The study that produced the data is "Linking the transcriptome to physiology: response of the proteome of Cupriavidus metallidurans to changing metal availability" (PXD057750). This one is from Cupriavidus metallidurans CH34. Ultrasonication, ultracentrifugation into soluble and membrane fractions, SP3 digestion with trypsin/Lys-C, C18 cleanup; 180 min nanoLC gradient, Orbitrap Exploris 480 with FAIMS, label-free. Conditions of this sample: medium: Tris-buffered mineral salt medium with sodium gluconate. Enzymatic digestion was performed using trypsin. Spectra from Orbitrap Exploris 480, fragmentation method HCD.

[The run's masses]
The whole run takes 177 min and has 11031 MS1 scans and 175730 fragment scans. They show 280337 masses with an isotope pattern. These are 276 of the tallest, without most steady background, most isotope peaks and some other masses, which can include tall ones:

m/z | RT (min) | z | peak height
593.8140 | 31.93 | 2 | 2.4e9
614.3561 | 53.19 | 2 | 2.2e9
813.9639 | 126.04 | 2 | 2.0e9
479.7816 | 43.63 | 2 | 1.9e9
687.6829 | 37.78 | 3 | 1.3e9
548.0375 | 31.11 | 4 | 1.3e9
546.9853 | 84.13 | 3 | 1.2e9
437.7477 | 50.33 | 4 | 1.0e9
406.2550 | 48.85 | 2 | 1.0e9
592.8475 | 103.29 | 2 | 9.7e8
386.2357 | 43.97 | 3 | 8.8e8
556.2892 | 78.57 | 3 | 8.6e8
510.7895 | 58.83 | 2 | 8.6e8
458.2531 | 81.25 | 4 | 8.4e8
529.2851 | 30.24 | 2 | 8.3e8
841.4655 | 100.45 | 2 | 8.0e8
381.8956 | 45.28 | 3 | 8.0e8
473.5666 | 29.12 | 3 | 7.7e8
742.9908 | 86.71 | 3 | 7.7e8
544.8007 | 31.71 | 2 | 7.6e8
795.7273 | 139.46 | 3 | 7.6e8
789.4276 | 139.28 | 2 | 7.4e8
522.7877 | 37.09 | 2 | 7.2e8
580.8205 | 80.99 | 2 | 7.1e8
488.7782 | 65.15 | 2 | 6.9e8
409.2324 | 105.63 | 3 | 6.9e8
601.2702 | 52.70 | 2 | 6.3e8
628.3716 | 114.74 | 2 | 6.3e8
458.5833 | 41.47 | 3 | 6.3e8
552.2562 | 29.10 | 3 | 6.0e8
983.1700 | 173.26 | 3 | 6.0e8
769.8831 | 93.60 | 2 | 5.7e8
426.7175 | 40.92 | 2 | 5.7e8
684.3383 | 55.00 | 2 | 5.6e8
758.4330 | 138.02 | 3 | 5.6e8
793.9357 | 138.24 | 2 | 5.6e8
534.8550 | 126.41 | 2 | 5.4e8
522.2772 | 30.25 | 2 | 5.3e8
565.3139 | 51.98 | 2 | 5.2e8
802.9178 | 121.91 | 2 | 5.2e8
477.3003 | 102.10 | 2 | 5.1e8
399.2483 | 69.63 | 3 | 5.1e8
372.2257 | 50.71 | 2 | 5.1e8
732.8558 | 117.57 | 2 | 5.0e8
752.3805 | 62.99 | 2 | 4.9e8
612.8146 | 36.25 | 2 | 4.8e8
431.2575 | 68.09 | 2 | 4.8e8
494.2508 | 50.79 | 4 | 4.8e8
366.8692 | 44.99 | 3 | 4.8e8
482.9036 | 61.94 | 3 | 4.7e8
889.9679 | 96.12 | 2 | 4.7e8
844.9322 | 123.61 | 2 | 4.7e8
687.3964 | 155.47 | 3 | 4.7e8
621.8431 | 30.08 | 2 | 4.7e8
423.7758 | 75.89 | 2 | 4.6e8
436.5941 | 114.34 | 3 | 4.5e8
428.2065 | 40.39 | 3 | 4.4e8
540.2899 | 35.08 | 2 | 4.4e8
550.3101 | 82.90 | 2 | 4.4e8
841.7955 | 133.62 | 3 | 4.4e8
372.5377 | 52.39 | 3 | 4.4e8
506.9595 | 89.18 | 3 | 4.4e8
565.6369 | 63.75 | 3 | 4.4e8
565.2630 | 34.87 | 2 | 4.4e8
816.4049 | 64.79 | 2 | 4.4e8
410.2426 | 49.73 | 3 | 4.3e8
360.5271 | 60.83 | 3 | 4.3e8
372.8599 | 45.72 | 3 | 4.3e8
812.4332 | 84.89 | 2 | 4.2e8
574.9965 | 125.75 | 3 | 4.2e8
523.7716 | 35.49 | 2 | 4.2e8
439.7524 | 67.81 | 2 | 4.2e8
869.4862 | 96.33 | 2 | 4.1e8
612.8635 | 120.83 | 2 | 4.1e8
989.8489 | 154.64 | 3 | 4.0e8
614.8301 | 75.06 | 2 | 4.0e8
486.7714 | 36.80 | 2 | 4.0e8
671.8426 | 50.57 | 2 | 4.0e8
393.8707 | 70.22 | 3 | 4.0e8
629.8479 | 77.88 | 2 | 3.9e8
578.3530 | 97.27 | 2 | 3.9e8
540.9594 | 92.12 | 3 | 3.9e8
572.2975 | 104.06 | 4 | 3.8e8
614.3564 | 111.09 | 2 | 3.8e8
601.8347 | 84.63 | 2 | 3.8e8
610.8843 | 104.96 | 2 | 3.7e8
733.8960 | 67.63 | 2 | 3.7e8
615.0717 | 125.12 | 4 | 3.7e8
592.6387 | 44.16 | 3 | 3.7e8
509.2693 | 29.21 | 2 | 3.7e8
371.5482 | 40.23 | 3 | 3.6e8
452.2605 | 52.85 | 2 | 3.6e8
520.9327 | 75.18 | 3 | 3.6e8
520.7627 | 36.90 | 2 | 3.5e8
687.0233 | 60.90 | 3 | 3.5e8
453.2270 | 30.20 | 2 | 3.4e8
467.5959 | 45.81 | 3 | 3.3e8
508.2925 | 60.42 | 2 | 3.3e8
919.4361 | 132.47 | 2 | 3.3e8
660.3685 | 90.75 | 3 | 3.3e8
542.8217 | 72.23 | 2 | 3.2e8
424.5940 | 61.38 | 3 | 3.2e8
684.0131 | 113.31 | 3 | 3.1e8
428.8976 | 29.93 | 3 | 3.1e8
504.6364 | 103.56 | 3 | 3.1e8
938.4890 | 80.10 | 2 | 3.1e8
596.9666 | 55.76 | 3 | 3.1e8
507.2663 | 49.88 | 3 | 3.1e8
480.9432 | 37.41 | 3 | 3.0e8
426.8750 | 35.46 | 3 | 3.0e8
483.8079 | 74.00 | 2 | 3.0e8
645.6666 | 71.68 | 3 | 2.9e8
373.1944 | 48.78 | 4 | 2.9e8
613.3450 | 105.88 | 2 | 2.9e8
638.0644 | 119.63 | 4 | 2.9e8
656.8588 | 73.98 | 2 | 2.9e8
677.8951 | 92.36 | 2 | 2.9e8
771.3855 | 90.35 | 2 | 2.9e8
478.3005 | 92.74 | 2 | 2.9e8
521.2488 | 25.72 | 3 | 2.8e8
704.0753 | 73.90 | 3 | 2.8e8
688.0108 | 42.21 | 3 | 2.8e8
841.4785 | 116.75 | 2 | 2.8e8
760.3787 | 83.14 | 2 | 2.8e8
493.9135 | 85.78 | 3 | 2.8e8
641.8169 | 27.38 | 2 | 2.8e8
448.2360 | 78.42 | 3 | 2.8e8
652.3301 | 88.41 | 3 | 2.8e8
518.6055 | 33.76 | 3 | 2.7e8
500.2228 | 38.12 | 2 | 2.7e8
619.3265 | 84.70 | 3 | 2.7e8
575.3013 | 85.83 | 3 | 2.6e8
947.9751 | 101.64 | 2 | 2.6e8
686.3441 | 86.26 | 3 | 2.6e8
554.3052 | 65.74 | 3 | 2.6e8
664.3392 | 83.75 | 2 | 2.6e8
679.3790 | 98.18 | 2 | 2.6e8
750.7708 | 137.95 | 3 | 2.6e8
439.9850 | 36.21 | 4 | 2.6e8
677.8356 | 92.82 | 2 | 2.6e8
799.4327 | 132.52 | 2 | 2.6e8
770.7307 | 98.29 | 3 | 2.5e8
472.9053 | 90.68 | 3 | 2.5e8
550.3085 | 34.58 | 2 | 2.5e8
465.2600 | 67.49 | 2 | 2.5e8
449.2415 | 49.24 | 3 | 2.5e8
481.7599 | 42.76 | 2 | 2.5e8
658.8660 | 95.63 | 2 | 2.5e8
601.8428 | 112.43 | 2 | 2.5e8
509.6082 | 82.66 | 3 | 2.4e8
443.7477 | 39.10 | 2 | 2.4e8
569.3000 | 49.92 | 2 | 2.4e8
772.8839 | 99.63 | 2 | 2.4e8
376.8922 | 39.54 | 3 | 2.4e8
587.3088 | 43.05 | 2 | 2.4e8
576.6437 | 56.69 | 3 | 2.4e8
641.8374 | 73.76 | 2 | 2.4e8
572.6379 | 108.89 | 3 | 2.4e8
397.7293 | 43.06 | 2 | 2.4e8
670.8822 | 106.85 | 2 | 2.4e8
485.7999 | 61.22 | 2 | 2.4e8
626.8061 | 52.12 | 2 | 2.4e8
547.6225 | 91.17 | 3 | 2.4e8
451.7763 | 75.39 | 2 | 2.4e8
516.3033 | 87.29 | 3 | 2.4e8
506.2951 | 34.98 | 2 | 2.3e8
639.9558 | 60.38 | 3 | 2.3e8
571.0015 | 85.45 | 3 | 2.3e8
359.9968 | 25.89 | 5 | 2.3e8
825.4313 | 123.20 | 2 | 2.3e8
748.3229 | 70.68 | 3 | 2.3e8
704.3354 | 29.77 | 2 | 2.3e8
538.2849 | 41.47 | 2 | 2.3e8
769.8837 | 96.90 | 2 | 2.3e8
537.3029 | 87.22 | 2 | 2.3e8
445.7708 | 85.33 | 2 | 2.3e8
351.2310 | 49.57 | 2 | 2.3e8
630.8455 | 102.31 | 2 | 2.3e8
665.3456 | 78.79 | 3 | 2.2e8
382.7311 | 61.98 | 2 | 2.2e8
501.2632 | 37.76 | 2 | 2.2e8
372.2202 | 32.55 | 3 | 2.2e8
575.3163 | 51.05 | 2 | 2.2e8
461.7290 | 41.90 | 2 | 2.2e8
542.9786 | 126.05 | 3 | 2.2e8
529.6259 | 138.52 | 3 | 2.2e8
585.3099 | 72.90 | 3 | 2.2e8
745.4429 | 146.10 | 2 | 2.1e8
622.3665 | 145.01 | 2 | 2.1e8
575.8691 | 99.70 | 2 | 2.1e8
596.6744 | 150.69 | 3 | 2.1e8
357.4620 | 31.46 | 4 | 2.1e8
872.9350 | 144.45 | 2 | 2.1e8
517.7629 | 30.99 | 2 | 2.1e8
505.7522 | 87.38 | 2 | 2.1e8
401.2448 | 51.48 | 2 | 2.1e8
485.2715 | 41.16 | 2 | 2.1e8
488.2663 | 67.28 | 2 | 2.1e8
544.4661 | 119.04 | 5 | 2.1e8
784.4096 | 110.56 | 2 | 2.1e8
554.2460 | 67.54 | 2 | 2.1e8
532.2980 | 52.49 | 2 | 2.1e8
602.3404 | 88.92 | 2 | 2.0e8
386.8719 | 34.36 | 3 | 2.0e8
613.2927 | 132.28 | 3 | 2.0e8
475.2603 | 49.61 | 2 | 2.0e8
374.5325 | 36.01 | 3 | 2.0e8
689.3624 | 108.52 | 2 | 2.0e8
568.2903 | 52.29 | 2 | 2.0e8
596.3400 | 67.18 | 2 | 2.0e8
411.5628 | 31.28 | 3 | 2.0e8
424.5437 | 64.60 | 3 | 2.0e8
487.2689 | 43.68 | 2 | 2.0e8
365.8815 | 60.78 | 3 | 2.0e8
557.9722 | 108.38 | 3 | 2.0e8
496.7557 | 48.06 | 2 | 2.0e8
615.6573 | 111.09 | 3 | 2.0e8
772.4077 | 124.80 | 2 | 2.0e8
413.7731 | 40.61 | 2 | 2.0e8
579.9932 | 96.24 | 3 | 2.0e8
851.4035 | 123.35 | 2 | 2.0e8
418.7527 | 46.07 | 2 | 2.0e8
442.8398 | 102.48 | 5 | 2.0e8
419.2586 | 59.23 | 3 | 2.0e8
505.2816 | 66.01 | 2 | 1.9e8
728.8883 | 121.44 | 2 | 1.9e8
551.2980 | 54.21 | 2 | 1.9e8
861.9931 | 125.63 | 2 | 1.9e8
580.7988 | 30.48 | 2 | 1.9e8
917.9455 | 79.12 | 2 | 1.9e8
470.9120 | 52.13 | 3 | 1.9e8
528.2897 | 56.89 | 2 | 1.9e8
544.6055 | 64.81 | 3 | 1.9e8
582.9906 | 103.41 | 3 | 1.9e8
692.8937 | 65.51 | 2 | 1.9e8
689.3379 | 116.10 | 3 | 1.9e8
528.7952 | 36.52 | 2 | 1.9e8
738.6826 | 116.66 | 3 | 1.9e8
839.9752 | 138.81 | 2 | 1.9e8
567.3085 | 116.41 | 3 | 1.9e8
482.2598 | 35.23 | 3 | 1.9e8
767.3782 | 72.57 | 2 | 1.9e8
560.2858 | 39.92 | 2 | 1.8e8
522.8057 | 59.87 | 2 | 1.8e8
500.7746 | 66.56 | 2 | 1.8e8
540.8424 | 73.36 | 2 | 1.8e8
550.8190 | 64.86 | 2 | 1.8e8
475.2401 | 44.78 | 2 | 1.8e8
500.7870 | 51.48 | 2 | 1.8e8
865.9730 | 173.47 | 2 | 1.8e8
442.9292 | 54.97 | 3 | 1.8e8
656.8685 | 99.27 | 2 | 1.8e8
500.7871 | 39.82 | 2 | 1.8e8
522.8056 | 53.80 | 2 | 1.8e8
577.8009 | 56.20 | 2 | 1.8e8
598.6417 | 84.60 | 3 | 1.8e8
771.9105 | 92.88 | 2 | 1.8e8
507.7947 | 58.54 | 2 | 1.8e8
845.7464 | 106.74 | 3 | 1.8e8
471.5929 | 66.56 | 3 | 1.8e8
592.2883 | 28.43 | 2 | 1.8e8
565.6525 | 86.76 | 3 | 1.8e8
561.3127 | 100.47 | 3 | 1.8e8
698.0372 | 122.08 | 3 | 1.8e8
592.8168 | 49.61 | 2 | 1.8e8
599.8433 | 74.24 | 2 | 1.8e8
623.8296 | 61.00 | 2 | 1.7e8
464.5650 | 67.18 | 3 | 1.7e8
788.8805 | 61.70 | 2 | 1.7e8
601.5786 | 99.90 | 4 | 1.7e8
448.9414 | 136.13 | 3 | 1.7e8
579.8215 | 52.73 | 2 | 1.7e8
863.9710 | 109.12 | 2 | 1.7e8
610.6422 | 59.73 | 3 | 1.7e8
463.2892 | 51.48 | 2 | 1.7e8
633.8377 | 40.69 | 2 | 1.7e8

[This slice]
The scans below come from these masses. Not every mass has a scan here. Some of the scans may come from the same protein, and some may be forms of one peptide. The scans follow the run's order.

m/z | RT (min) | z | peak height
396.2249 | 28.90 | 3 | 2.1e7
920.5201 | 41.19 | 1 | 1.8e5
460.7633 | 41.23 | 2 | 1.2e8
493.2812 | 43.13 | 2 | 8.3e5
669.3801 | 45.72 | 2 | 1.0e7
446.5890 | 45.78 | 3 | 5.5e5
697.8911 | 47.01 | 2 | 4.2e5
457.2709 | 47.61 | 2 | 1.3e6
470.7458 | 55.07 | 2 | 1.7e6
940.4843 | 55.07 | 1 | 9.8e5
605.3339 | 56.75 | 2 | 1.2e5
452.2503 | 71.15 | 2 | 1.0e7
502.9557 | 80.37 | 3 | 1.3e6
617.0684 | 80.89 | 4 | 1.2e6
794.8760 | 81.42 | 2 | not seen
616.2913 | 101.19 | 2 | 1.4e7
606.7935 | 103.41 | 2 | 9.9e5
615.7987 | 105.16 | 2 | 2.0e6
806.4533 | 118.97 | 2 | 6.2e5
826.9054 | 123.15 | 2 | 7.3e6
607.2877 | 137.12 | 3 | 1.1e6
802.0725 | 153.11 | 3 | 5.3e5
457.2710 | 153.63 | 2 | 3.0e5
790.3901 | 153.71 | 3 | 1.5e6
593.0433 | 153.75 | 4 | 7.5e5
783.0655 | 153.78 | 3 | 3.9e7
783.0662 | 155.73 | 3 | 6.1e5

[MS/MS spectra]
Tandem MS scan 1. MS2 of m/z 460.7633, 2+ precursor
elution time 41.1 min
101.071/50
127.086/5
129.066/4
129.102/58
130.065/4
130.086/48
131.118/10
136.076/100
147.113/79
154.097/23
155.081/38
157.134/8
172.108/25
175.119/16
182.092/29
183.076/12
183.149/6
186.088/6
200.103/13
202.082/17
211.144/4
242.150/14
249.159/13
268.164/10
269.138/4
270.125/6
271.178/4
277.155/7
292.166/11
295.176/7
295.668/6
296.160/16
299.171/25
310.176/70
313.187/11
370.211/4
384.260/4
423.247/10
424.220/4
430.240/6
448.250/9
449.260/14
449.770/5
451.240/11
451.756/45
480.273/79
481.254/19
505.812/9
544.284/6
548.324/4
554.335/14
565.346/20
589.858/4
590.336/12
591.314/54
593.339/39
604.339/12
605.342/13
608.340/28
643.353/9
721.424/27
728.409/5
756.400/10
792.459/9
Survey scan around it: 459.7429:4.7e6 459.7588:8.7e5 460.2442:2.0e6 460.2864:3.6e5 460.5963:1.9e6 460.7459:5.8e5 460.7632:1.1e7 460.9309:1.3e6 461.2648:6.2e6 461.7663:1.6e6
Assigned peaks: y1 (147.113) | y2 (310.176) | y5 (608.340) | y6 (721.424) | y7 (792.459) | b2 (200.103) | b3 (313.187) | y1-H2O (129.102) | y1-NH3 (130.086) | y2-H2O (292.166) | y5-NH3 (591.314) | b2-H2O (182.092) | b2-NH3 (183.076) | b3-H2O (295.176) | b3-NH3 (296.160) | b4-NH3 (424.220) | b6-H2O (593.339) | b7-H2O (756.400) | a1 (101.071) | a2 (172.108) | prec-H2O(2+) (451.756) | int. QG (186.088) | int. LQ (242.150) | int. LY-CO (249.159) | int. LY (277.155) | int. LQG (299.171) | int. ALQG (370.211) | Y immonium (136.076)
Assignment: QALQGLYK
Chance of being right: 0.99
From: Succinate--CoA ligase [ADP-forming] subunit beta (sucC, Q1LR71)

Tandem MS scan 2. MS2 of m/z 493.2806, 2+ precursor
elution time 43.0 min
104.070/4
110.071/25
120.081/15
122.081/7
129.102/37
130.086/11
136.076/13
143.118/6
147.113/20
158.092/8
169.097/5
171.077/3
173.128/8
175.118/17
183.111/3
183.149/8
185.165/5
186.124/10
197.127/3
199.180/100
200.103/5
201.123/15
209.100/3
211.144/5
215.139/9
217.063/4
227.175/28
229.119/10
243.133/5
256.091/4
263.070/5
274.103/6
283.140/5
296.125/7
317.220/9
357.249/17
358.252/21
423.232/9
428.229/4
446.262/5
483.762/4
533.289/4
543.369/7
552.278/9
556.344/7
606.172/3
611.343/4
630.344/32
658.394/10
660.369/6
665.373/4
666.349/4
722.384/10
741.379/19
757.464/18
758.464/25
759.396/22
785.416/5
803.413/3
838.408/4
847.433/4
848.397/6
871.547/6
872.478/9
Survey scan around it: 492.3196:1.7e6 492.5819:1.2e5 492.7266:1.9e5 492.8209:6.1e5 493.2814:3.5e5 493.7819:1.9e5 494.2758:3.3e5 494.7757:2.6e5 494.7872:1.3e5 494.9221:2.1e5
Assigned peaks: y1 (147.113) | y3 (317.220) | y4 (446.262) | y5 (533.289) | y6 (630.344) | y7 (759.396) | y8 (872.478) | b2 (227.175) | y1-H2O (129.102) | y1-NH3 (130.086) | y7-H2O (741.379) | y8-NH3(2+) (428.229) | a2 (199.180) | int. SEG-H2O (256.091) | int. SEG (274.103)
Assignment: IIEPSEGLK
Chance of being right: 0.99
From: Succinate--CoA ligase [ADP-forming] subunit beta (sucC, Q1LR71)

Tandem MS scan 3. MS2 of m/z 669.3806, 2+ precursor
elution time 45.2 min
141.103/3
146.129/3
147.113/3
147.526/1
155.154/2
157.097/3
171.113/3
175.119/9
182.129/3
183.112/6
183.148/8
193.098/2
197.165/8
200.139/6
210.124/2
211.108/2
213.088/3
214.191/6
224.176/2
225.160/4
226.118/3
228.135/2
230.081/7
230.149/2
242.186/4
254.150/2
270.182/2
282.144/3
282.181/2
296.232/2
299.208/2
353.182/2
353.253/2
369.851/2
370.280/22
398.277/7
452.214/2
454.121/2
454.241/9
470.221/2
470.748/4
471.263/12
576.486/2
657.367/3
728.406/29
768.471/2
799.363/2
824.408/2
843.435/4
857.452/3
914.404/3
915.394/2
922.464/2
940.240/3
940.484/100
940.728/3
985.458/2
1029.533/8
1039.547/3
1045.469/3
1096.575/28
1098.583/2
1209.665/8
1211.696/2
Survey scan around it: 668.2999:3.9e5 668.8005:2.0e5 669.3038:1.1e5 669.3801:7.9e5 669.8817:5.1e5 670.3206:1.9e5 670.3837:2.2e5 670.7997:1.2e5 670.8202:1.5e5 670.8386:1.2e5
Assigned peaks: y1 (175.119) | y4 (471.263) | y6 (657.367) | y7 (728.406) | y8 (843.435) | y9 (940.484) | y9(2+) (470.748) | y10 (1039.547) | y11 (1096.575) | y12 (1209.665) | b2 (242.186) | b3 (299.208) | b4 (398.277) | y4-NH3 (454.241) | b2-H2O (224.176) | b2-NH3 (225.160) | b3-NH3 (282.181) | a2 (214.191) | a4 (370.280) | int. GV (157.097) | int. IG (171.113) | int. PD (213.088) | int. PQ (226.118) | int. GVP (254.150) | int. IGV (270.182)
Assignment: KIGVPDASVPQAR
Chance of being right: 0.99
From: Succinate--CoA ligase [ADP-forming] subunit beta (sucC, Q1LR71)

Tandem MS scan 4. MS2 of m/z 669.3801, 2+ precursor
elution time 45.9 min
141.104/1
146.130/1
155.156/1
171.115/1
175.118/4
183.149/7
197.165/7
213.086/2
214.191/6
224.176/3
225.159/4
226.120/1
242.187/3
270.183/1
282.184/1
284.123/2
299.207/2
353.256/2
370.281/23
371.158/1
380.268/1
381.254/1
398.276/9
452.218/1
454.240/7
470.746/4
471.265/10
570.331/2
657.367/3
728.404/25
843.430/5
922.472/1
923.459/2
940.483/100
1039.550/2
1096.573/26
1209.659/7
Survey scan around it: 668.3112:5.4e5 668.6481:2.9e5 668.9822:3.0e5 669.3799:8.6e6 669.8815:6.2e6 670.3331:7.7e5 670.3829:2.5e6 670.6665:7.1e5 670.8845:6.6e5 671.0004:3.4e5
The same precursor as scan 3. Shared peaks include that scan's y6, y7, y8, y9, y9(2+), y10, y11 and y12.
Assigned peaks: y1 (175.118) | y4 (471.265) | y5 (570.331) | y6 (657.367) | y7 (728.404) | y8 (843.430) | y9 (940.483) | y9(2+) (470.746) | y10 (1039.550) | y11 (1096.573) | y12 (1209.659) | b2 (242.187) | b3 (299.207) | b4 (398.276) | y4-NH3 (454.240) | y9-H2O (922.472) | y9-NH3 (923.459) | b2-H2O (224.176) | b2-NH3 (225.159) | b3-NH3 (282.184) | b4-H2O (380.268) | a2 (214.191) | a4 (370.281) | int. PD (213.086) | int. PQ (226.120) | int. IGV (270.183) | int. PDA (284.123) | int. PDAS (371.158)
Assignment: KIGVPDASVPQAR
Chance of being right: 0.99
From: Succinate--CoA ligase [ADP-forming] subunit beta (sucC, Q1LR71)

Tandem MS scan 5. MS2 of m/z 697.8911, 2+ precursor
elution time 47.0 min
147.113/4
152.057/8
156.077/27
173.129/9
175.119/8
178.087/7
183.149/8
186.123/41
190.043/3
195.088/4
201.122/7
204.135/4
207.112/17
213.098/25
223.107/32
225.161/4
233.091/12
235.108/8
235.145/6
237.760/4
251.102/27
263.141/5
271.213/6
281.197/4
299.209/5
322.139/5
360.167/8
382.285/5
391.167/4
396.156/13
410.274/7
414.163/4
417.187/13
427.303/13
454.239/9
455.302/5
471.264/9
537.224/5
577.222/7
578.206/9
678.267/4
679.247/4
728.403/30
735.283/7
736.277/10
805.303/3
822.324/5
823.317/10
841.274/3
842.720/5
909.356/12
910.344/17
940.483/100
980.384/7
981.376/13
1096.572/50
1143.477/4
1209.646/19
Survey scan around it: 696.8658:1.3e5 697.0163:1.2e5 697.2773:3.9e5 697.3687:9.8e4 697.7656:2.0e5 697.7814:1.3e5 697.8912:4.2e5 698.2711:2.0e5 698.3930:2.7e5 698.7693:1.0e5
Against scan 3, this peptide measures about 57.02 Da heavier. Shared peaks include scan 3's y1, y4, y7, y9, y11 and y12. Moved by the same mass: that scan's b2 to 299.209, b4 to 455.302.
Assigned peaks: y1 (175.119) | y4 (471.264) | y7 (728.403) | y9 (940.483) | y11 (1096.572) | y12 (1209.646) | b2 (299.209) | b4 (455.302) | y4-NH3 (454.239) | b2-H2O (281.197) | a2 (271.213) | a4 (427.303)
Assignment: K[Carbamidomethyl]IGVPDASVPQAR
Chance of being right: 0.85
Competing matches: something unlisted, 0.15
From: Succinate--CoA ligase [ADP-forming] subunit beta (sucC, Q1LR71)

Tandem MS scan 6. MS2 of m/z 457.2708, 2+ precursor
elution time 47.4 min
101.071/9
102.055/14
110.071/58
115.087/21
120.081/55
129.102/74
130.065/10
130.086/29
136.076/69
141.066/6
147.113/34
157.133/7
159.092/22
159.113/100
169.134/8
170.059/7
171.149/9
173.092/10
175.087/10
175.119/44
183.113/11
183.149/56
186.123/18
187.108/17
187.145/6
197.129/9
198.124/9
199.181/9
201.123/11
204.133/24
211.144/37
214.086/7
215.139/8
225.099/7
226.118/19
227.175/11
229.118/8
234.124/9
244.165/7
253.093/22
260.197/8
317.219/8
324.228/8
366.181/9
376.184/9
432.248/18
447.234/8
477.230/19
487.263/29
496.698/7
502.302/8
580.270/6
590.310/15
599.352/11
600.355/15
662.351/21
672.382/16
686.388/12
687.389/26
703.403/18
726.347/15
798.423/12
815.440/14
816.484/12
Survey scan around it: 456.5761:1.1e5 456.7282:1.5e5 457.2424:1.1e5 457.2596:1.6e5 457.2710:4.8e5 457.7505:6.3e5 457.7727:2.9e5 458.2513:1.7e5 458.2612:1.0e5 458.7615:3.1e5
Assigned peaks: y1 (147.113) | y2 (204.133) | y4 (376.184) | y5 (477.230) | y6 (590.310) | y7 (703.403) | y8 (816.484) | b2 (211.144) | b3 (324.228) | y1-H2O (129.102) | y1-NH3 (130.086) | y2-H2O (186.123) | y2-NH3 (187.108) | a2 (183.149)
Assignment: PLILTGDGK
Chance of being right: 0.99
From: Succinate--CoA ligase [ADP-forming] subunit beta (sucC, Q1LR71)

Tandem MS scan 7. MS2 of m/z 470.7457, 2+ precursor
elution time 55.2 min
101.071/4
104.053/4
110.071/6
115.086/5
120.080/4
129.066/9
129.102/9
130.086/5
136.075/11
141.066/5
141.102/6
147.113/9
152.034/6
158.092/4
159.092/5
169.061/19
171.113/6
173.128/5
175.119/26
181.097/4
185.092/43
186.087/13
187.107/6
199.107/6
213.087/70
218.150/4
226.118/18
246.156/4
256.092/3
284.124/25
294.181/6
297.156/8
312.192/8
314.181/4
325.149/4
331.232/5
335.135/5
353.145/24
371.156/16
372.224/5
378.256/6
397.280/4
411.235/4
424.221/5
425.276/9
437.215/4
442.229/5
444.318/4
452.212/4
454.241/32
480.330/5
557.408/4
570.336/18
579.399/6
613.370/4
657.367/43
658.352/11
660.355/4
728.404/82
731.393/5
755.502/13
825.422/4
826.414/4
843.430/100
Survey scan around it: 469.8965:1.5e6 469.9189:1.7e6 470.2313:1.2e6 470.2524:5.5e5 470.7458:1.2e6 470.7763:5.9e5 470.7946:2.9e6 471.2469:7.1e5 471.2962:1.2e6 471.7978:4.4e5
Relative to scan 4, the neutral mass is about 397.27 Da lighter. Recurring here: that scan's y1, y5, y6, y7 and y8.
Assigned peaks: y1 (175.119) | y2 (246.156) | y5 (570.336) | y6 (657.367) | y7 (728.404) | y8 (843.430) | b2 (213.087) | b3 (284.124) | b4 (371.156) | y1-NH3 (158.092) | y4-NH3 (454.241) | y8-H2O (825.422) | b4-H2O (353.145) | b5-H2O (452.212) | a2 (185.092) | int. SV (187.107) | int. PQ (226.118) | int. PQA (297.156) | Q immonium (101.071)
Assignment: PDASVPQAR
Chance of being right: 0.99
From: Succinate--CoA ligase [ADP-forming] subunit beta (sucC, Q1LR71)

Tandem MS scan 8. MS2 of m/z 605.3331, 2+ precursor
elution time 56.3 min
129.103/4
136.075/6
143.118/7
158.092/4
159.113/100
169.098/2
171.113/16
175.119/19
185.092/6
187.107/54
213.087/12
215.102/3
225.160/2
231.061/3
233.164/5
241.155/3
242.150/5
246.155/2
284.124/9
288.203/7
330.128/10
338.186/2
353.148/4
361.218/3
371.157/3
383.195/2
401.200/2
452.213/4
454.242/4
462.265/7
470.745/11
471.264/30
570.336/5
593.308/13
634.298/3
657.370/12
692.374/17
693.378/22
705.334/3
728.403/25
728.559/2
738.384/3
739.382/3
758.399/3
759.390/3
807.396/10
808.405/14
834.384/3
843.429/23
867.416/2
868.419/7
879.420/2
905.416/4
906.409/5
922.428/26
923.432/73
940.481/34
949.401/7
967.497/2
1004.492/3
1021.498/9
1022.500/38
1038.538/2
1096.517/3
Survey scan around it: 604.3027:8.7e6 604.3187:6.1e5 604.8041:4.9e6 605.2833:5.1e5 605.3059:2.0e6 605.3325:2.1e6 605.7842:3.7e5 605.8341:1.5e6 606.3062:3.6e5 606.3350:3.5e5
Compared with scan 4, this peptide measures about 128.09 Da lighter. The peaks in common include that scan's y1, y4, y5, y6, y7, y8, y9 and y9(2+). Moved by the same mass: that scan's b3 to 171.113 (b2 here).
Assigned peaks: y1 (175.119) | y2 (246.155) | y4 (471.264) | y5 (570.336) | y6 (657.370) | y7 (728.403) | y8 (843.429) | y9 (940.481) | y9(2+) (470.745) | b2 (171.113) | y1-NH3 (158.092) | y4-NH3 (454.242) | a2 (143.118) | int. PDA (284.124) | int. PDAS (371.157) | int. VPDA (383.195)
Assignment: IGVPDASVPQAR
Chance of being right: 0.99
From: Succinate--CoA ligase [ADP-forming] subunit beta (sucC, Q1LR71)

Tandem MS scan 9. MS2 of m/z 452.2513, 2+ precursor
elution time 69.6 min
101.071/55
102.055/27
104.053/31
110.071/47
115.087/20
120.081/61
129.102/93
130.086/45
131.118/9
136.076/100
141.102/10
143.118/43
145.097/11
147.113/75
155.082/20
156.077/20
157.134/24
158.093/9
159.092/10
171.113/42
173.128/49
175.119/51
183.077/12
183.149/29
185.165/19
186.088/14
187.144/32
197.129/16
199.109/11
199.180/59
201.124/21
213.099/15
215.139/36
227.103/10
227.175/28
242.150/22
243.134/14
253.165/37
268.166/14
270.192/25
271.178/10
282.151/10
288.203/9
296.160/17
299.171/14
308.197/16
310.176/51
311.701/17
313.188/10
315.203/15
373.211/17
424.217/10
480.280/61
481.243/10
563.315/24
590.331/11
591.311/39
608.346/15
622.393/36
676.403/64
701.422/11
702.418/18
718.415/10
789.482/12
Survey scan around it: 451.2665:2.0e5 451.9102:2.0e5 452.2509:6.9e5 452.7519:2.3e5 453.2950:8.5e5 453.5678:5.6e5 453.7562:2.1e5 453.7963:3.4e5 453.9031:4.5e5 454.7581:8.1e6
Against scan 1, the neutral mass is about 17.02 Da lighter. The peaks in common include that scan's y1, y2 and y5. Moved by the same mass: scan 1's b2 to 183.077, b3 to 296.160.
Assigned peaks: y1 (147.113) | y2 (310.176) | y4 (480.280) | y5 (608.346) | b2 (183.077) | b3 (296.160) | b4 (424.217) | b5 (481.243) | y1-H2O (129.102) | y1-NH3 (130.086) | y5-NH3 (591.311) | a2 (155.082) | a3 (268.166) | int. LQG (299.171) | int. ALQ (313.188) | Q immonium (101.071) | Y immonium (136.076)
Assignment: [Gln->pyro-Glu]-QALQGLYK
Chance of being right: 0.99
From: Succinate--CoA ligase [ADP-forming] subunit beta (sucC, Q1LR71)

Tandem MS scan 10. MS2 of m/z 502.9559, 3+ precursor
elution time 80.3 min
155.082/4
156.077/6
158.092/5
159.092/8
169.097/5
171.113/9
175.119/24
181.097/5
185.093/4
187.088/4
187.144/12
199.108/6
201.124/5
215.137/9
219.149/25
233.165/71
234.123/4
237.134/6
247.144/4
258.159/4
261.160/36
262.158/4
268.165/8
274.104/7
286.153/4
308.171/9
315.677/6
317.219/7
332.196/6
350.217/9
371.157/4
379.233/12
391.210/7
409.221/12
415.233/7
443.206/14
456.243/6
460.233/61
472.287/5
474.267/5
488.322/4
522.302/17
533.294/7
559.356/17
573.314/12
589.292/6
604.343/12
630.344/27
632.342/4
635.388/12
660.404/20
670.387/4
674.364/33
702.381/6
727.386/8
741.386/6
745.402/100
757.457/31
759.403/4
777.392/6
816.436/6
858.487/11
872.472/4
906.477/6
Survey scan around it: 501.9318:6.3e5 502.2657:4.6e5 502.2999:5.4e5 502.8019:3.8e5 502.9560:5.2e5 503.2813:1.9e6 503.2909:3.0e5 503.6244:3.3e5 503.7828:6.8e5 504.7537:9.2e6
Against scan 2, the neutral mass is about 521.30 Da heavier. The peaks in common include scan 2's y3, y5, y6 and y8.
Assigned peaks: y3 (317.219) | y5 (533.294) | y6 (630.344) | y6(2+) (315.677) | y8 (872.472) | b1 (171.113) | b2 (308.171) | b3 (409.221) | b4 (522.302) | b5 (635.388) | y7-H2O (741.386) | b3-H2O (391.210)
Assignment: [Carbamidomethyl]-IHTLIIEPSEGLK
Chance of being right: 0.65
Competing matches: IH[Carbamidomethyl]TLIIEPSEGLK, 0.25
These differ only in where the modification sits.
From: Succinate--CoA ligase [ADP-forming] subunit beta (sucC, Q1LR71)

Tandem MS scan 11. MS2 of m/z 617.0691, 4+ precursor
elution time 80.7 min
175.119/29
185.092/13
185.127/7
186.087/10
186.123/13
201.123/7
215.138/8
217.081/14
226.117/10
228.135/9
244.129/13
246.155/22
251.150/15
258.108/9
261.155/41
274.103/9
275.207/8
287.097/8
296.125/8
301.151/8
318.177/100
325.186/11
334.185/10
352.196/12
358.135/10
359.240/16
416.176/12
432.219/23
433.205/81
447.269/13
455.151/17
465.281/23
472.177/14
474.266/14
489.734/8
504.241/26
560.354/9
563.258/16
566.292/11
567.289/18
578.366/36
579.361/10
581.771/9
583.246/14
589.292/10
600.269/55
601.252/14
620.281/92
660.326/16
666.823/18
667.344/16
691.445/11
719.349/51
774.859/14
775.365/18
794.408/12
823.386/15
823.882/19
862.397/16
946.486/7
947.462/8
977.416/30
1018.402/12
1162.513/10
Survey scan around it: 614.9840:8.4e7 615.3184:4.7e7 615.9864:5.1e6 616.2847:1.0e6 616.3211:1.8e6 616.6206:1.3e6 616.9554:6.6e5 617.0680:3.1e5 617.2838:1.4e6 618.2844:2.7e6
Assigned peaks: y1 (175.119) | y2 (246.155) | y3 (359.240) | y4 (474.266) | y5 (589.292) | y6 (660.326) | y7 (775.365) | y8 (862.397) | y9 (977.416) | y10(2+) (581.771) | y12(2+) (666.823) | y14(2+) (774.859) | y15(2+) (823.386) | b2 (251.150) | b3 (352.196) | b4 (465.281) | b5 (578.366) | b6 (691.445) | b3-H2O (334.185) | b4-H2O (447.269) | b5-H2O (560.354) | int. SEG (274.103) | y15(2+)+i (823.882)
Assignment: IHTLIIEPSEGLK[Carbamidomethyl]DSDADDIAR
Chance of being right: 0.90
From: Succinate--CoA ligase [ADP-forming] subunit beta (sucC, Q1LR71)

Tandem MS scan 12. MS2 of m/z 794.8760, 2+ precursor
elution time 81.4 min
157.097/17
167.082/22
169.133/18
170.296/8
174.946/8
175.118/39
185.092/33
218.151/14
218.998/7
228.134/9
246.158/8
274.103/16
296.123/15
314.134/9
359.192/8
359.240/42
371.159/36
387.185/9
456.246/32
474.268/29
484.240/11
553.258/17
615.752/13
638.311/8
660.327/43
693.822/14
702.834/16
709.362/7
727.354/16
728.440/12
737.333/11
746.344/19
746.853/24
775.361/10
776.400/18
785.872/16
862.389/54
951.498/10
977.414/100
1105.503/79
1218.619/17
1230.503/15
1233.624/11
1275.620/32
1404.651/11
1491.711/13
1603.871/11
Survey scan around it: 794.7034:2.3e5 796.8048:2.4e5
Against scan 11, the neutral mass is about 876.51 Da lighter. The peaks in common include scan 11's y1, y2, y3, y4, y6, y7, y8 and y9.
Assigned peaks: y1 (175.118) | y2 (246.158) | y3 (359.240) | y4 (474.268) | y6 (660.327) | y7 (775.361) | y8 (862.389) | y9 (977.414) | y10 (1105.503) | y10(2+) (553.258) | y11 (1218.619) | y12 (1275.620) | y12(2+) (638.311) | y13 (1404.651) | y13(2+) (702.834) | y14 (1491.711) | y14(2+) (746.344) | b2 (185.092) | b3 (314.134) | b4 (371.159) | b5 (484.240) | b7 (727.354) | b12 (1230.503) | b12(2+) (615.752) | y13-H2O(2+) (693.822) | y14-H2O(2+) (737.333) | b2-H2O (167.082) | b3-H2O (296.123) | b7-H2O (709.362) | a2 (157.097) | a5 (456.246) | prec-H2O(2+) (785.872) | int. SEG (274.103) | int. SEGL (387.185)
Assignment: PSEGLKDSDADDIAR
Chance of being right: 0.99
From: Succinate--CoA ligase [ADP-forming] subunit beta (sucC, Q1LR71)

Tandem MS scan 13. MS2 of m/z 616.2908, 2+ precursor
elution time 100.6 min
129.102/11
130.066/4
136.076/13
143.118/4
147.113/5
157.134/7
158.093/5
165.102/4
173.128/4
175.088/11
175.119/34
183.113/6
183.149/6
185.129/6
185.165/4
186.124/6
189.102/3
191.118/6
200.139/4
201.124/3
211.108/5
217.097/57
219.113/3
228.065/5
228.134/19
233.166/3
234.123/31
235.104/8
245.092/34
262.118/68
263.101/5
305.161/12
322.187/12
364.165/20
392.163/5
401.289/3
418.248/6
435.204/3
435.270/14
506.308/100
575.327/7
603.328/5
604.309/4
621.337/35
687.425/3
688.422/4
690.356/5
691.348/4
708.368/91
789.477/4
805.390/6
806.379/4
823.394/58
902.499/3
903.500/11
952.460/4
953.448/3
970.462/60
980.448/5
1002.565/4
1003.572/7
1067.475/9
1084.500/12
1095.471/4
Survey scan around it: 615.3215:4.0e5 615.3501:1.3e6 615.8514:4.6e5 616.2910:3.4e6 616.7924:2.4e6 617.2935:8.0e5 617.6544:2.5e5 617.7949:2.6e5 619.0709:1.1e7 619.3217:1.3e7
Assigned peaks: y1 (175.119) | y2 (322.187) | y3 (435.270) | y4 (506.308) | y5 (621.337) | y6 (708.368) | y7 (823.394) | y8 (970.462) | y9 (1084.500) | b2 (262.118) | y1-NH3 (158.093) | y2-NH3 (305.161) | y3-NH3 (418.248) | y5-NH3 (604.309) | y6-H2O (690.356) | y7-H2O (805.390) | y8-H2O (952.460) | y9-NH3 (1067.475) | b2-NH3 (245.092) | b3-NH3 (392.163) | a2 (234.123) | int. AL-CO (157.134) | int. AL (185.129) | int. FD (263.101)
Assignment: FNFDSN[Deamidated]ALFR
Chance of being right: 0.99
From: Succinate--CoA ligase [ADP-forming] subunit beta (sucC, Q1LR71)

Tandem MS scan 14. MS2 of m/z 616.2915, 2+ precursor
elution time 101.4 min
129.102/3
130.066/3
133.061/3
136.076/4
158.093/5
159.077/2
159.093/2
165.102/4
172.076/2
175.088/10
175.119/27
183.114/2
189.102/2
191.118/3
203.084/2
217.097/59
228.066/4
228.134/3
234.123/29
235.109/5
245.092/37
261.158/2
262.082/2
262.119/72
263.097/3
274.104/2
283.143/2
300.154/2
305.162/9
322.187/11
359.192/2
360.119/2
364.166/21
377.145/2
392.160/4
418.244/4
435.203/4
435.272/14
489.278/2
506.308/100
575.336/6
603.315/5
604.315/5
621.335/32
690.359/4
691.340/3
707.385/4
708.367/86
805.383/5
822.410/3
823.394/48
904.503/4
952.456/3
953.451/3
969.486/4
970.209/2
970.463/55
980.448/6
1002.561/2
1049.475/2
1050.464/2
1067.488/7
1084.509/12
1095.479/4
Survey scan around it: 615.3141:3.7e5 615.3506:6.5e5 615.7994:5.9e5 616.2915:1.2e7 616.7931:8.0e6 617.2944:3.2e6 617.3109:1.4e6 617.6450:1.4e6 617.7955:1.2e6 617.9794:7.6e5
The same precursor as scan 13. Shared peaks include that scan's y2, y3, y4, y5, y6, y7, y8 and y9.
Assigned peaks: y1 (175.119) | y2 (322.187) | y3 (435.272) | y4 (506.308) | y5 (621.335) | y6 (708.367) | y7 (823.394) | y8 (970.463) | y9 (1084.509) | b2 (262.119) | y1-NH3 (158.093) | y2-NH3 (305.162) | y3-NH3 (418.244) | y4-NH3 (489.278) | y5-NH3 (604.315) | y6-H2O (690.359) | y6-NH3 (691.340) | y7-H2O (805.383) | y8-H2O (952.456) | y9-NH3 (1067.488) | b2-NH3 (245.092) | b3-NH3 (392.160) | a2 (234.123) | int. LF (261.158) | int. SN[Deamidated]A (274.104) | int. N[Deamidated]AL (300.154) | int. NFD (377.145) | y8-H2O+i (953.451)
Assignment: FNFDSN[Deamidated]ALFR
Chance of being right: 0.99
From: Succinate--CoA ligase [ADP-forming] subunit beta (sucC, Q1LR71)

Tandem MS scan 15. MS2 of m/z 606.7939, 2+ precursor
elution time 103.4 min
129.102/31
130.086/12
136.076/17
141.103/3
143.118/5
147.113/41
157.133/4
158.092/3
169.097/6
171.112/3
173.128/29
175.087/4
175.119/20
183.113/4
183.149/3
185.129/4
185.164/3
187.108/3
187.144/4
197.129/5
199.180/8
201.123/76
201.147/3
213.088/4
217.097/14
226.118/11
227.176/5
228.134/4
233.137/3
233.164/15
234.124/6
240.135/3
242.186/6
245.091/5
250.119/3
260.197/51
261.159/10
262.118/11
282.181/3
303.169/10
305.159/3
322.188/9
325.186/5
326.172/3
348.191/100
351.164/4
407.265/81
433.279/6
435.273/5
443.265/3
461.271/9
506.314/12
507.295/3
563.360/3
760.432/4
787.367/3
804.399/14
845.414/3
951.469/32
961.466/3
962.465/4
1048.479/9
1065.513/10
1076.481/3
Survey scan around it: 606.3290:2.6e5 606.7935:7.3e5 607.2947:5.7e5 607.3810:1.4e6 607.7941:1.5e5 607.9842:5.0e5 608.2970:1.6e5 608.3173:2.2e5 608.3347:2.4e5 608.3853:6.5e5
Assigned peaks: y1 (175.119) | y2 (322.188) | y3 (435.273) | y4 (506.314) | y7 (804.399) | y8 (951.469) | y9 (1065.513) | b2 (262.118) | y1-NH3 (158.092) | y2-NH3 (305.159) | y7-NH3 (787.367) | y9-NH3 (1048.479) | b2-NH3 (245.091) | a2 (234.124)
Assignment: FNFD[Dehydrated]SNALFR
Chance of being right: 0.45
Competing matches: FNFDS[Dehydrated]NALFR, 0.40
These differ only in where the modification sits.
From: Succinate--CoA ligase [ADP-forming] subunit beta (sucC, Q1LR71)

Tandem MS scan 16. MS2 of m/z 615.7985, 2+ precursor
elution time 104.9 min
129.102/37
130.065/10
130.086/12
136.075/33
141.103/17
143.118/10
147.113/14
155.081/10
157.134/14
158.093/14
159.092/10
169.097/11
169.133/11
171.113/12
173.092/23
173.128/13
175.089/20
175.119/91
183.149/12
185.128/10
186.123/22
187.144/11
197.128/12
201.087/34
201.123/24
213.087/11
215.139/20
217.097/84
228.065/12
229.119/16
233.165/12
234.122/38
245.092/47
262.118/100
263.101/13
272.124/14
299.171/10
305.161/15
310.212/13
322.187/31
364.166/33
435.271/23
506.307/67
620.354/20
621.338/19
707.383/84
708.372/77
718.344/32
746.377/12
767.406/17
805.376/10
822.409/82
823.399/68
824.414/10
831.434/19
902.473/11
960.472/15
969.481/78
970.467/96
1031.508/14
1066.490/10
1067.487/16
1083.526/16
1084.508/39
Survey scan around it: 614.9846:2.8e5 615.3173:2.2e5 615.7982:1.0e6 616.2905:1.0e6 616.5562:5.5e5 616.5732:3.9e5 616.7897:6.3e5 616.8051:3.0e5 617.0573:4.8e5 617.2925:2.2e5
Compared with scan 13, the neutral mass is about 0.98 Da lighter. Recurring here: scan 13's b2, y1, y2, y3 and y4. Moved by the same mass: that scan's y5 to 620.354, y6 to 707.383, y7 to 822.409, y8 to 969.481, y9 to 1083.526.
Assigned peaks: y1 (175.119) | y2 (322.187) | y3 (435.271) | y4 (506.307) | y5 (620.354) | y6 (707.383) | y7 (822.409) | y8 (969.481) | y9 (1083.526) | b2 (262.118) | y1-NH3 (158.093) | y2-NH3 (305.161) | y7-NH3 (805.376) | y9-NH3 (1066.490) | b2-NH3 (245.092) | a2 (234.122) | int. AL-CO (157.134) | int. AL (185.128) | int. FD (263.101) | int. NAL (299.171)
Assignment: FNFDSNALFR
Chance of being right: 0.99
From: Succinate--CoA ligase [ADP-forming] subunit beta (sucC, Q1LR71)

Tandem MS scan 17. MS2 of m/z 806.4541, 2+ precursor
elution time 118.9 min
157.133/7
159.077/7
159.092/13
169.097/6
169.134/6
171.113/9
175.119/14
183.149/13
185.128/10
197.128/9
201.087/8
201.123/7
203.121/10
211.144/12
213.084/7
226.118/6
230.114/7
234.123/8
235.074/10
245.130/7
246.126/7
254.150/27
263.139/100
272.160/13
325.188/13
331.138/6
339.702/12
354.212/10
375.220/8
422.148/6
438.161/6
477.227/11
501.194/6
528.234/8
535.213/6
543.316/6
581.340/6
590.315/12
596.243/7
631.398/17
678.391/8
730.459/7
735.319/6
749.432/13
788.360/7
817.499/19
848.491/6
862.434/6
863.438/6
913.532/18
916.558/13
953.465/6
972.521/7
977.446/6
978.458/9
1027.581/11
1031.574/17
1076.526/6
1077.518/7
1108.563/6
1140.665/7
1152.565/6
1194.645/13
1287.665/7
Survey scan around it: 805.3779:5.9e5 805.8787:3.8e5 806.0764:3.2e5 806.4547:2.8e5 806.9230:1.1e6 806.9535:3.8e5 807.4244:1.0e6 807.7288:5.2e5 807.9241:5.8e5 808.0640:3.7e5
Assigned peaks: y5 (477.227) | y6 (590.315) | y9 (913.532) | y10 (1027.581) | y11 (1140.665) | b2 (159.077) | b3 (272.160) | b3-H2O (254.150) | b4-H2O (325.188)
Assignment: ASLAEINPLILTGDGK
Chance of being right: 0.90
From: Succinate--CoA ligase [ADP-forming] subunit beta (sucC, Q1LR71)

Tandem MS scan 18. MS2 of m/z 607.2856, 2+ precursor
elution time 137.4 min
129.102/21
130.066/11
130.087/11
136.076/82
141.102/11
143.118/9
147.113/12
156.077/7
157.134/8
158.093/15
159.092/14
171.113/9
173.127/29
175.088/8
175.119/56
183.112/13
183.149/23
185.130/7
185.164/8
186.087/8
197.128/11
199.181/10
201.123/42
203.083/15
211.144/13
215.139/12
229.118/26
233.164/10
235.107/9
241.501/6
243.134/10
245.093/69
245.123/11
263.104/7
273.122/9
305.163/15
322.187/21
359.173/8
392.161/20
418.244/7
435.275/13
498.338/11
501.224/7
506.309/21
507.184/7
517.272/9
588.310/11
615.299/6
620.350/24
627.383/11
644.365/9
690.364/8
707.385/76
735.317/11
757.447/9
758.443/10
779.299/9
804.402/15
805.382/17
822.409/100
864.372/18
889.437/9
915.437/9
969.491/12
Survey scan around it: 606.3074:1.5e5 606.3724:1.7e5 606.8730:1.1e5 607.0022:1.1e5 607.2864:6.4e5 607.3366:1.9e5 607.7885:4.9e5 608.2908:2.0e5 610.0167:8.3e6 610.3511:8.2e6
Against scan 16, the neutral mass is about 17.03 Da lighter. Shared peaks include that scan's y1, y2, y3, y4, y5, y6, y7 and y8. Moved by the same mass: scan 16's b2 to 245.093.
Assigned peaks: y1 (175.119) | y2 (322.187) | y3 (435.275) | y4 (506.309) | y5 (620.350) | y6 (707.385) | y7 (822.409) | y8 (969.491) | b2 (245.093) | b3 (392.161) | b4 (507.184) | b7 (779.299) | y1-NH3 (158.093) | y2-NH3 (305.163) | y3-NH3 (418.244) | y6-NH3 (690.364) | y7-H2O (804.402) | y7-NH3 (805.382) | int. AL-CO (157.134) | int. AL (185.130) | int. NA (186.087) | int. FD-CO (235.107) | int. FD (263.104)
Assignment: FN[Ammonia-loss]FDSNALFR
Chance of being right: 0.75
Competing matches: something unlisted, 0.25
From: Succinate--CoA ligase [ADP-forming] subunit beta (sucC, Q1LR71), if the peptide is right

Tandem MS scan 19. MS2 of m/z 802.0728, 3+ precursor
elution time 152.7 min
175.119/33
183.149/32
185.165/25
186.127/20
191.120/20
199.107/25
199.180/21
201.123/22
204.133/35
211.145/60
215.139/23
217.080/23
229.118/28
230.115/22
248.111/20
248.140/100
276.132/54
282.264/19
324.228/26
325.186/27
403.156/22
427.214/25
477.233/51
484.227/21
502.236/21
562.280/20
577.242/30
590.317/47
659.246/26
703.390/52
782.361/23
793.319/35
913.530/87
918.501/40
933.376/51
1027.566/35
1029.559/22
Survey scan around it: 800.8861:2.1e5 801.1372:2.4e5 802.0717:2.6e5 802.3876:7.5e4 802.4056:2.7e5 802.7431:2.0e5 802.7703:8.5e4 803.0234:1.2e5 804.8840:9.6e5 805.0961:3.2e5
Assigned peaks: y2 (204.133) | y5 (477.233) | y6 (590.317) | y7 (703.390) | y9 (913.530) | y10 (1027.566) | b2 (276.132) | b4 (577.242) | b6 (793.319) | y5-H2O(2+) (230.115) | b8-H2O (933.376) | a2 (248.140) | int. PL-CO (183.149) | int. SL (201.123) | int. PL (211.145) | int. LT (215.139) | int. DT (217.080) | int. PLI (324.228) | int. INP (325.186) | int. WDT (403.156)
Assignment: [Carbamidomethyl]-AFWDTDASLAEINPLILTGDGK
Chance of being right: 0.40
Competing matches: something unlisted, 0.60
From: Succinate--CoA ligase [ADP-forming] subunit beta (sucC, Q1LR71), if the peptide is right

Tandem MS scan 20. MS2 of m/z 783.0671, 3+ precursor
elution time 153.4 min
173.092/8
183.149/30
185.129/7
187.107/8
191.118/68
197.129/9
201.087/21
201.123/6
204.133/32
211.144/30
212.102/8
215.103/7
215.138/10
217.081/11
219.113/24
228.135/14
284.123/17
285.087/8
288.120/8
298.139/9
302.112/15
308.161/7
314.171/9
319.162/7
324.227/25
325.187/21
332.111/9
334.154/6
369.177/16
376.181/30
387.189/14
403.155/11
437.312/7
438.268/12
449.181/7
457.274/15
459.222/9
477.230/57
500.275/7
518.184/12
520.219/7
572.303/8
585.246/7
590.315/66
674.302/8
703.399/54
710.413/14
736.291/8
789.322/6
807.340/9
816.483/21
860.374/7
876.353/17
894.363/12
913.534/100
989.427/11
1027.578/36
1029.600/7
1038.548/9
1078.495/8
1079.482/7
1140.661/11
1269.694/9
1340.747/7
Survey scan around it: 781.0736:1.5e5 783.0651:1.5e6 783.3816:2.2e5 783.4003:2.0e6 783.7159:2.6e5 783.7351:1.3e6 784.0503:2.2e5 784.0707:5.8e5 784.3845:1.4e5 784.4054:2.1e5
Compared with scan 17, the neutral mass is about 735.29 Da heavier. The peaks in common include scan 17's y5, y6, y9, y10 and y11. Shifted by that mass: scan 17's b2 to 894.363 (b8 here).
Assigned peaks: y2 (204.133) | y3 (319.162) | y4 (376.181) | y5 (477.230) | y6 (590.315) | y7 (703.399) | y8 (816.483) | y9 (913.534) | y9(2+) (457.274) | y10 (1027.578) | y11 (1140.661) | y12 (1269.694) | y13 (1340.747) | b2 (219.113) | b4 (520.219) | b6 (736.291) | b8 (894.363) | y2-NH3 (187.107) | y5-H2O (459.222) | y6-H2O (572.303) | b7-H2O (789.322) | b8-H2O (876.353) | b9-H2O (989.427) | a2 (191.118) | int. AE-CO (173.092) | int. PL-CO (183.149) | int. LA (185.129) | int. LT-H2O (197.129) | int. AE (201.087) | int. SL (201.123) | int. PL (211.144) | int. NP (212.102) | int. LT (215.138) | int. DT (217.081) | int. IN (228.135) | int. TDA (288.120) | int. WD (302.112) | int. LAE (314.171) | int. PLI (324.227) | int. INP (325.187) | int. DTD (332.111) | int. FW (334.154) | int. DASL (387.189) | int. PLIL (437.312) | int. INPL (438.268) | int. FWD (449.181) | int. WDTD (518.184)
Assignment: AFWDTDASLAEINPLILTGDGK
Chance of being right: 0.99
From: Succinate--CoA ligase [ADP-forming] subunit beta (sucC, Q1LR71)

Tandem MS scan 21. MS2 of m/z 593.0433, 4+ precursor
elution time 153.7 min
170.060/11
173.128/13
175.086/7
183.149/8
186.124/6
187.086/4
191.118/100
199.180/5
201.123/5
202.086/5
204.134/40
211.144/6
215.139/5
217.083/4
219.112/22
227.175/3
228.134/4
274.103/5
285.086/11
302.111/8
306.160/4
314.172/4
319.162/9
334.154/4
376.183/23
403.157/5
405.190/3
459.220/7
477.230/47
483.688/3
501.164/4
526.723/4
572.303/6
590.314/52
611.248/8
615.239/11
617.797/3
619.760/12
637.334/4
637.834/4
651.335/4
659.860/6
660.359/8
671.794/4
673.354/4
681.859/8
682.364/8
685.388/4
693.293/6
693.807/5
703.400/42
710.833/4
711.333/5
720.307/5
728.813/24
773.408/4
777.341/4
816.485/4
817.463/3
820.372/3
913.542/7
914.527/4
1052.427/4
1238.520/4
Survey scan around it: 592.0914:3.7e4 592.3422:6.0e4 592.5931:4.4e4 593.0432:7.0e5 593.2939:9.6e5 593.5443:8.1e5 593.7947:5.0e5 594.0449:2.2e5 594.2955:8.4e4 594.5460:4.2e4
Relative to scan 20, the neutral mass is about 21.96 Da heavier. Recurring here: that scan's y2, y3, y4, y5, y6, y7, y8 and y9.
Assigned peaks: y2 (204.134) | y3 (319.162) | y4 (376.183) | y5 (477.230) | y6 (590.314) | y7 (703.400) | y8 (816.485) | y9 (913.542) | y13(2+) (681.859) | b2 (219.112) | b3 (405.190) | y2-H2O (186.124) | y5-H2O (459.220) | y6-H2O (572.303) | y7-H2O (685.388) | y12-H2O(2+) (637.334) | y12-NH3(2+) (637.834) | y13-NH3(2+) (673.354) | y15-NH3(2+) (773.408) | a2 (191.118) | int. SL-CO (173.128) | int. PL-CO (183.149) | int. LI-CO (199.180) | int. SL (201.123) | int. PL (211.144) | int. LT (215.139) | int. DT (217.083) | int. LI (227.175) | int. IN (228.134) | int. DAS (274.103) | int. WD (302.111) | int. FW-CO (306.160) | int. FW (334.154) | y13(2+)+i (682.364)
Assignment: AFWDTDASLAEINPLILTGDGK, carrying a sodium ion in place of a proton (+21.982 Da) at an undetermined site
Chance of being right: 0.90
From: Succinate--CoA ligase [ADP-forming] subunit beta (sucC, Q1LR71)

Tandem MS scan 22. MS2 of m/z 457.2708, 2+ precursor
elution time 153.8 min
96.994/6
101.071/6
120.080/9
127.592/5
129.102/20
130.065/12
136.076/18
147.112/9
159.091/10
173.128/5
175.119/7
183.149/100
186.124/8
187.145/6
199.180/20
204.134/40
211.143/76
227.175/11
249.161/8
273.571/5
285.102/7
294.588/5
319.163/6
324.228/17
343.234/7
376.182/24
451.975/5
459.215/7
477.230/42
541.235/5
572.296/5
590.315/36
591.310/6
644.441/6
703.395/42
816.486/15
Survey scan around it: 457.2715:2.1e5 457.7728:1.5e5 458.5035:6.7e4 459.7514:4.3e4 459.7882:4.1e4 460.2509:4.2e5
Same precursor as scan 6, but 106 min later. Shared peaks include scan 6's b3, y1, y2, y4, y5, y6, y7 and y8.
Assigned peaks: y1 (147.112) | y2 (204.134) | y3 (319.163) | y4 (376.182) | y5 (477.230) | y6 (590.315) | y7 (703.395) | y8 (816.486) | b2 (211.143) | b3 (324.228) | y1-H2O (129.102) | y2-H2O (186.124) | y5-H2O (459.215) | y6-H2O (572.296) | a2 (183.149) | int. LI-CO (199.180) | int. LI (227.175)
Assignment: PLILTGDGK
Chance of being right: 0.99
From: Succinate--CoA ligase [ADP-forming] subunit beta (sucC, Q1LR71)

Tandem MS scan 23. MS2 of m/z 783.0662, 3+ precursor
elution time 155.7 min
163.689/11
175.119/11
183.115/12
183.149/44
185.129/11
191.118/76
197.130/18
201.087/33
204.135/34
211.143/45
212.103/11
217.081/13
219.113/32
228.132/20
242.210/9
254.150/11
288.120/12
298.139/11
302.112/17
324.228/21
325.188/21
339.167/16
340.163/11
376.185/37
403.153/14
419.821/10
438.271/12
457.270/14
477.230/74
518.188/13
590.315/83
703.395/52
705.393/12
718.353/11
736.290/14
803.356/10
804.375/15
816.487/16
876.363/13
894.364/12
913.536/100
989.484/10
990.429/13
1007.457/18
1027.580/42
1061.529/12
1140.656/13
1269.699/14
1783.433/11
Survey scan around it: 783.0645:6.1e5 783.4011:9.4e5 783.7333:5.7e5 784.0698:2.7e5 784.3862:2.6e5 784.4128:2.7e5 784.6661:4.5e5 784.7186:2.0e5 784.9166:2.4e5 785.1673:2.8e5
The same precursor as scan 20, but 2 min later. Recurring here: scan 20's y6, y7, y8, y9, y9(2+), y10, y11 and y12.
Assigned peaks: y2 (204.135) | y4 (376.185) | y5 (477.230) | y6 (590.315) | y7 (703.395) | y8 (816.487) | y9 (913.536) | y9(2+) (457.270) | y10 (1027.580) | y11 (1140.656) | y12 (1269.699) | b2 (219.113) | b6 (736.290) | b8 (894.364) | b9 (1007.457) | b8-H2O (876.363) | a2 (191.118) | int. PL-CO (183.149) | int. LA (185.129) | int. AE (201.087) | int. PL (211.143) | int. NP (212.103) | int. DT (217.081) | int. IN (228.132) | int. TDA (288.120) | int. WD (302.112) | int. PLI (324.228) | int. INP (325.188) | int. INPL (438.271) | int. WDTD (518.188)
Assignment: AFWDTDASLAEINPLILTGDGK
Chance of being right: 0.99
From: Succinate--CoA ligase [ADP-forming] subunit beta (sucC, Q1LR71)

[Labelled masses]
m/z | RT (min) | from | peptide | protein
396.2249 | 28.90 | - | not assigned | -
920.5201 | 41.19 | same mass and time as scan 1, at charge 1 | QALQGLYK | sucC
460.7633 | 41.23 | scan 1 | QALQGLYK | sucC
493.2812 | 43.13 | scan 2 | IIEPSEGLK | sucC
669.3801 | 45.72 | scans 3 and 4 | KIGVPDASVPQAR | sucC
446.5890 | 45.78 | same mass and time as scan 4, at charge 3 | KIGVPDASVPQAR | sucC
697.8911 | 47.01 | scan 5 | K[Carbamidomethyl]IGVPDASVPQAR | sucC
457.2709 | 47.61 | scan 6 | PLILTGDGK | sucC
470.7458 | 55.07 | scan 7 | PDASVPQAR | sucC
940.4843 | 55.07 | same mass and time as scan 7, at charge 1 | PDASVPQAR | sucC
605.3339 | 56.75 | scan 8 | IGVPDASVPQAR | sucC
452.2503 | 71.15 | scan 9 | [Gln->pyro-Glu]-QALQGLYK | sucC
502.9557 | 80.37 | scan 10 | [Carbamidomethyl]-IHTLIIEPSEGLK (site uncertain) | sucC
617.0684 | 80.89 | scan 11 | IHTLIIEPSEGLK[Carbamidomethyl]DSDADDIAR | sucC
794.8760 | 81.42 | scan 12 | PSEGLKDSDADDIAR | sucC
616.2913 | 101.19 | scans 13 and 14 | FNFDSN[Deamidated]ALFR | sucC
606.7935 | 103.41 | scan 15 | FNFD[Dehydrated]SNALFR (site uncertain) | sucC
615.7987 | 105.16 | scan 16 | FNFDSNALFR | sucC
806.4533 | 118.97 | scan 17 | ASLAEINPLILTGDGK | sucC
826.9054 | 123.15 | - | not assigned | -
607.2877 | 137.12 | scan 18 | FN[Ammonia-loss]FDSNALFR (uncertain) | sucC, if the peptide is right
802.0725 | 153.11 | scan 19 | [Carbamidomethyl]-AFWDTDASLAEINPLILTGDGK (only a guess) | sucC, if the peptide is right
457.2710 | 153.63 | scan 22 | PLILTGDGK | sucC
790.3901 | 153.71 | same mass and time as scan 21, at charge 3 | AFWDTDASLAEINPLILTGDGK + a sodium ion in place of a proton (+21.982 Da) (site open) | sucC
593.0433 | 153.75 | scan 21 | AFWDTDASLAEINPLILTGDGK with a sodium ion in place of a proton (+21.982 Da) (unlocalised) | sucC
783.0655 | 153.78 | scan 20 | AFWDTDASLAEINPLILTGDGK | sucC
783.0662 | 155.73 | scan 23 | AFWDTDASLAEINPLILTGDGK | sucC

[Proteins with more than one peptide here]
- Scans 1, 2, 3, 4, 5, 6, 7, 8, 9, 10, 11, 12, 13, 14, 15, 16, 17, 20, 21, 22 and 23: 12 peptides of Succinate--CoA ligase [ADP-forming] subunit beta (sucC, Q1LR71). These scans cover residues 144-208 and 216-225 of its 388 residues. Scans 18 and 19 may belong here too.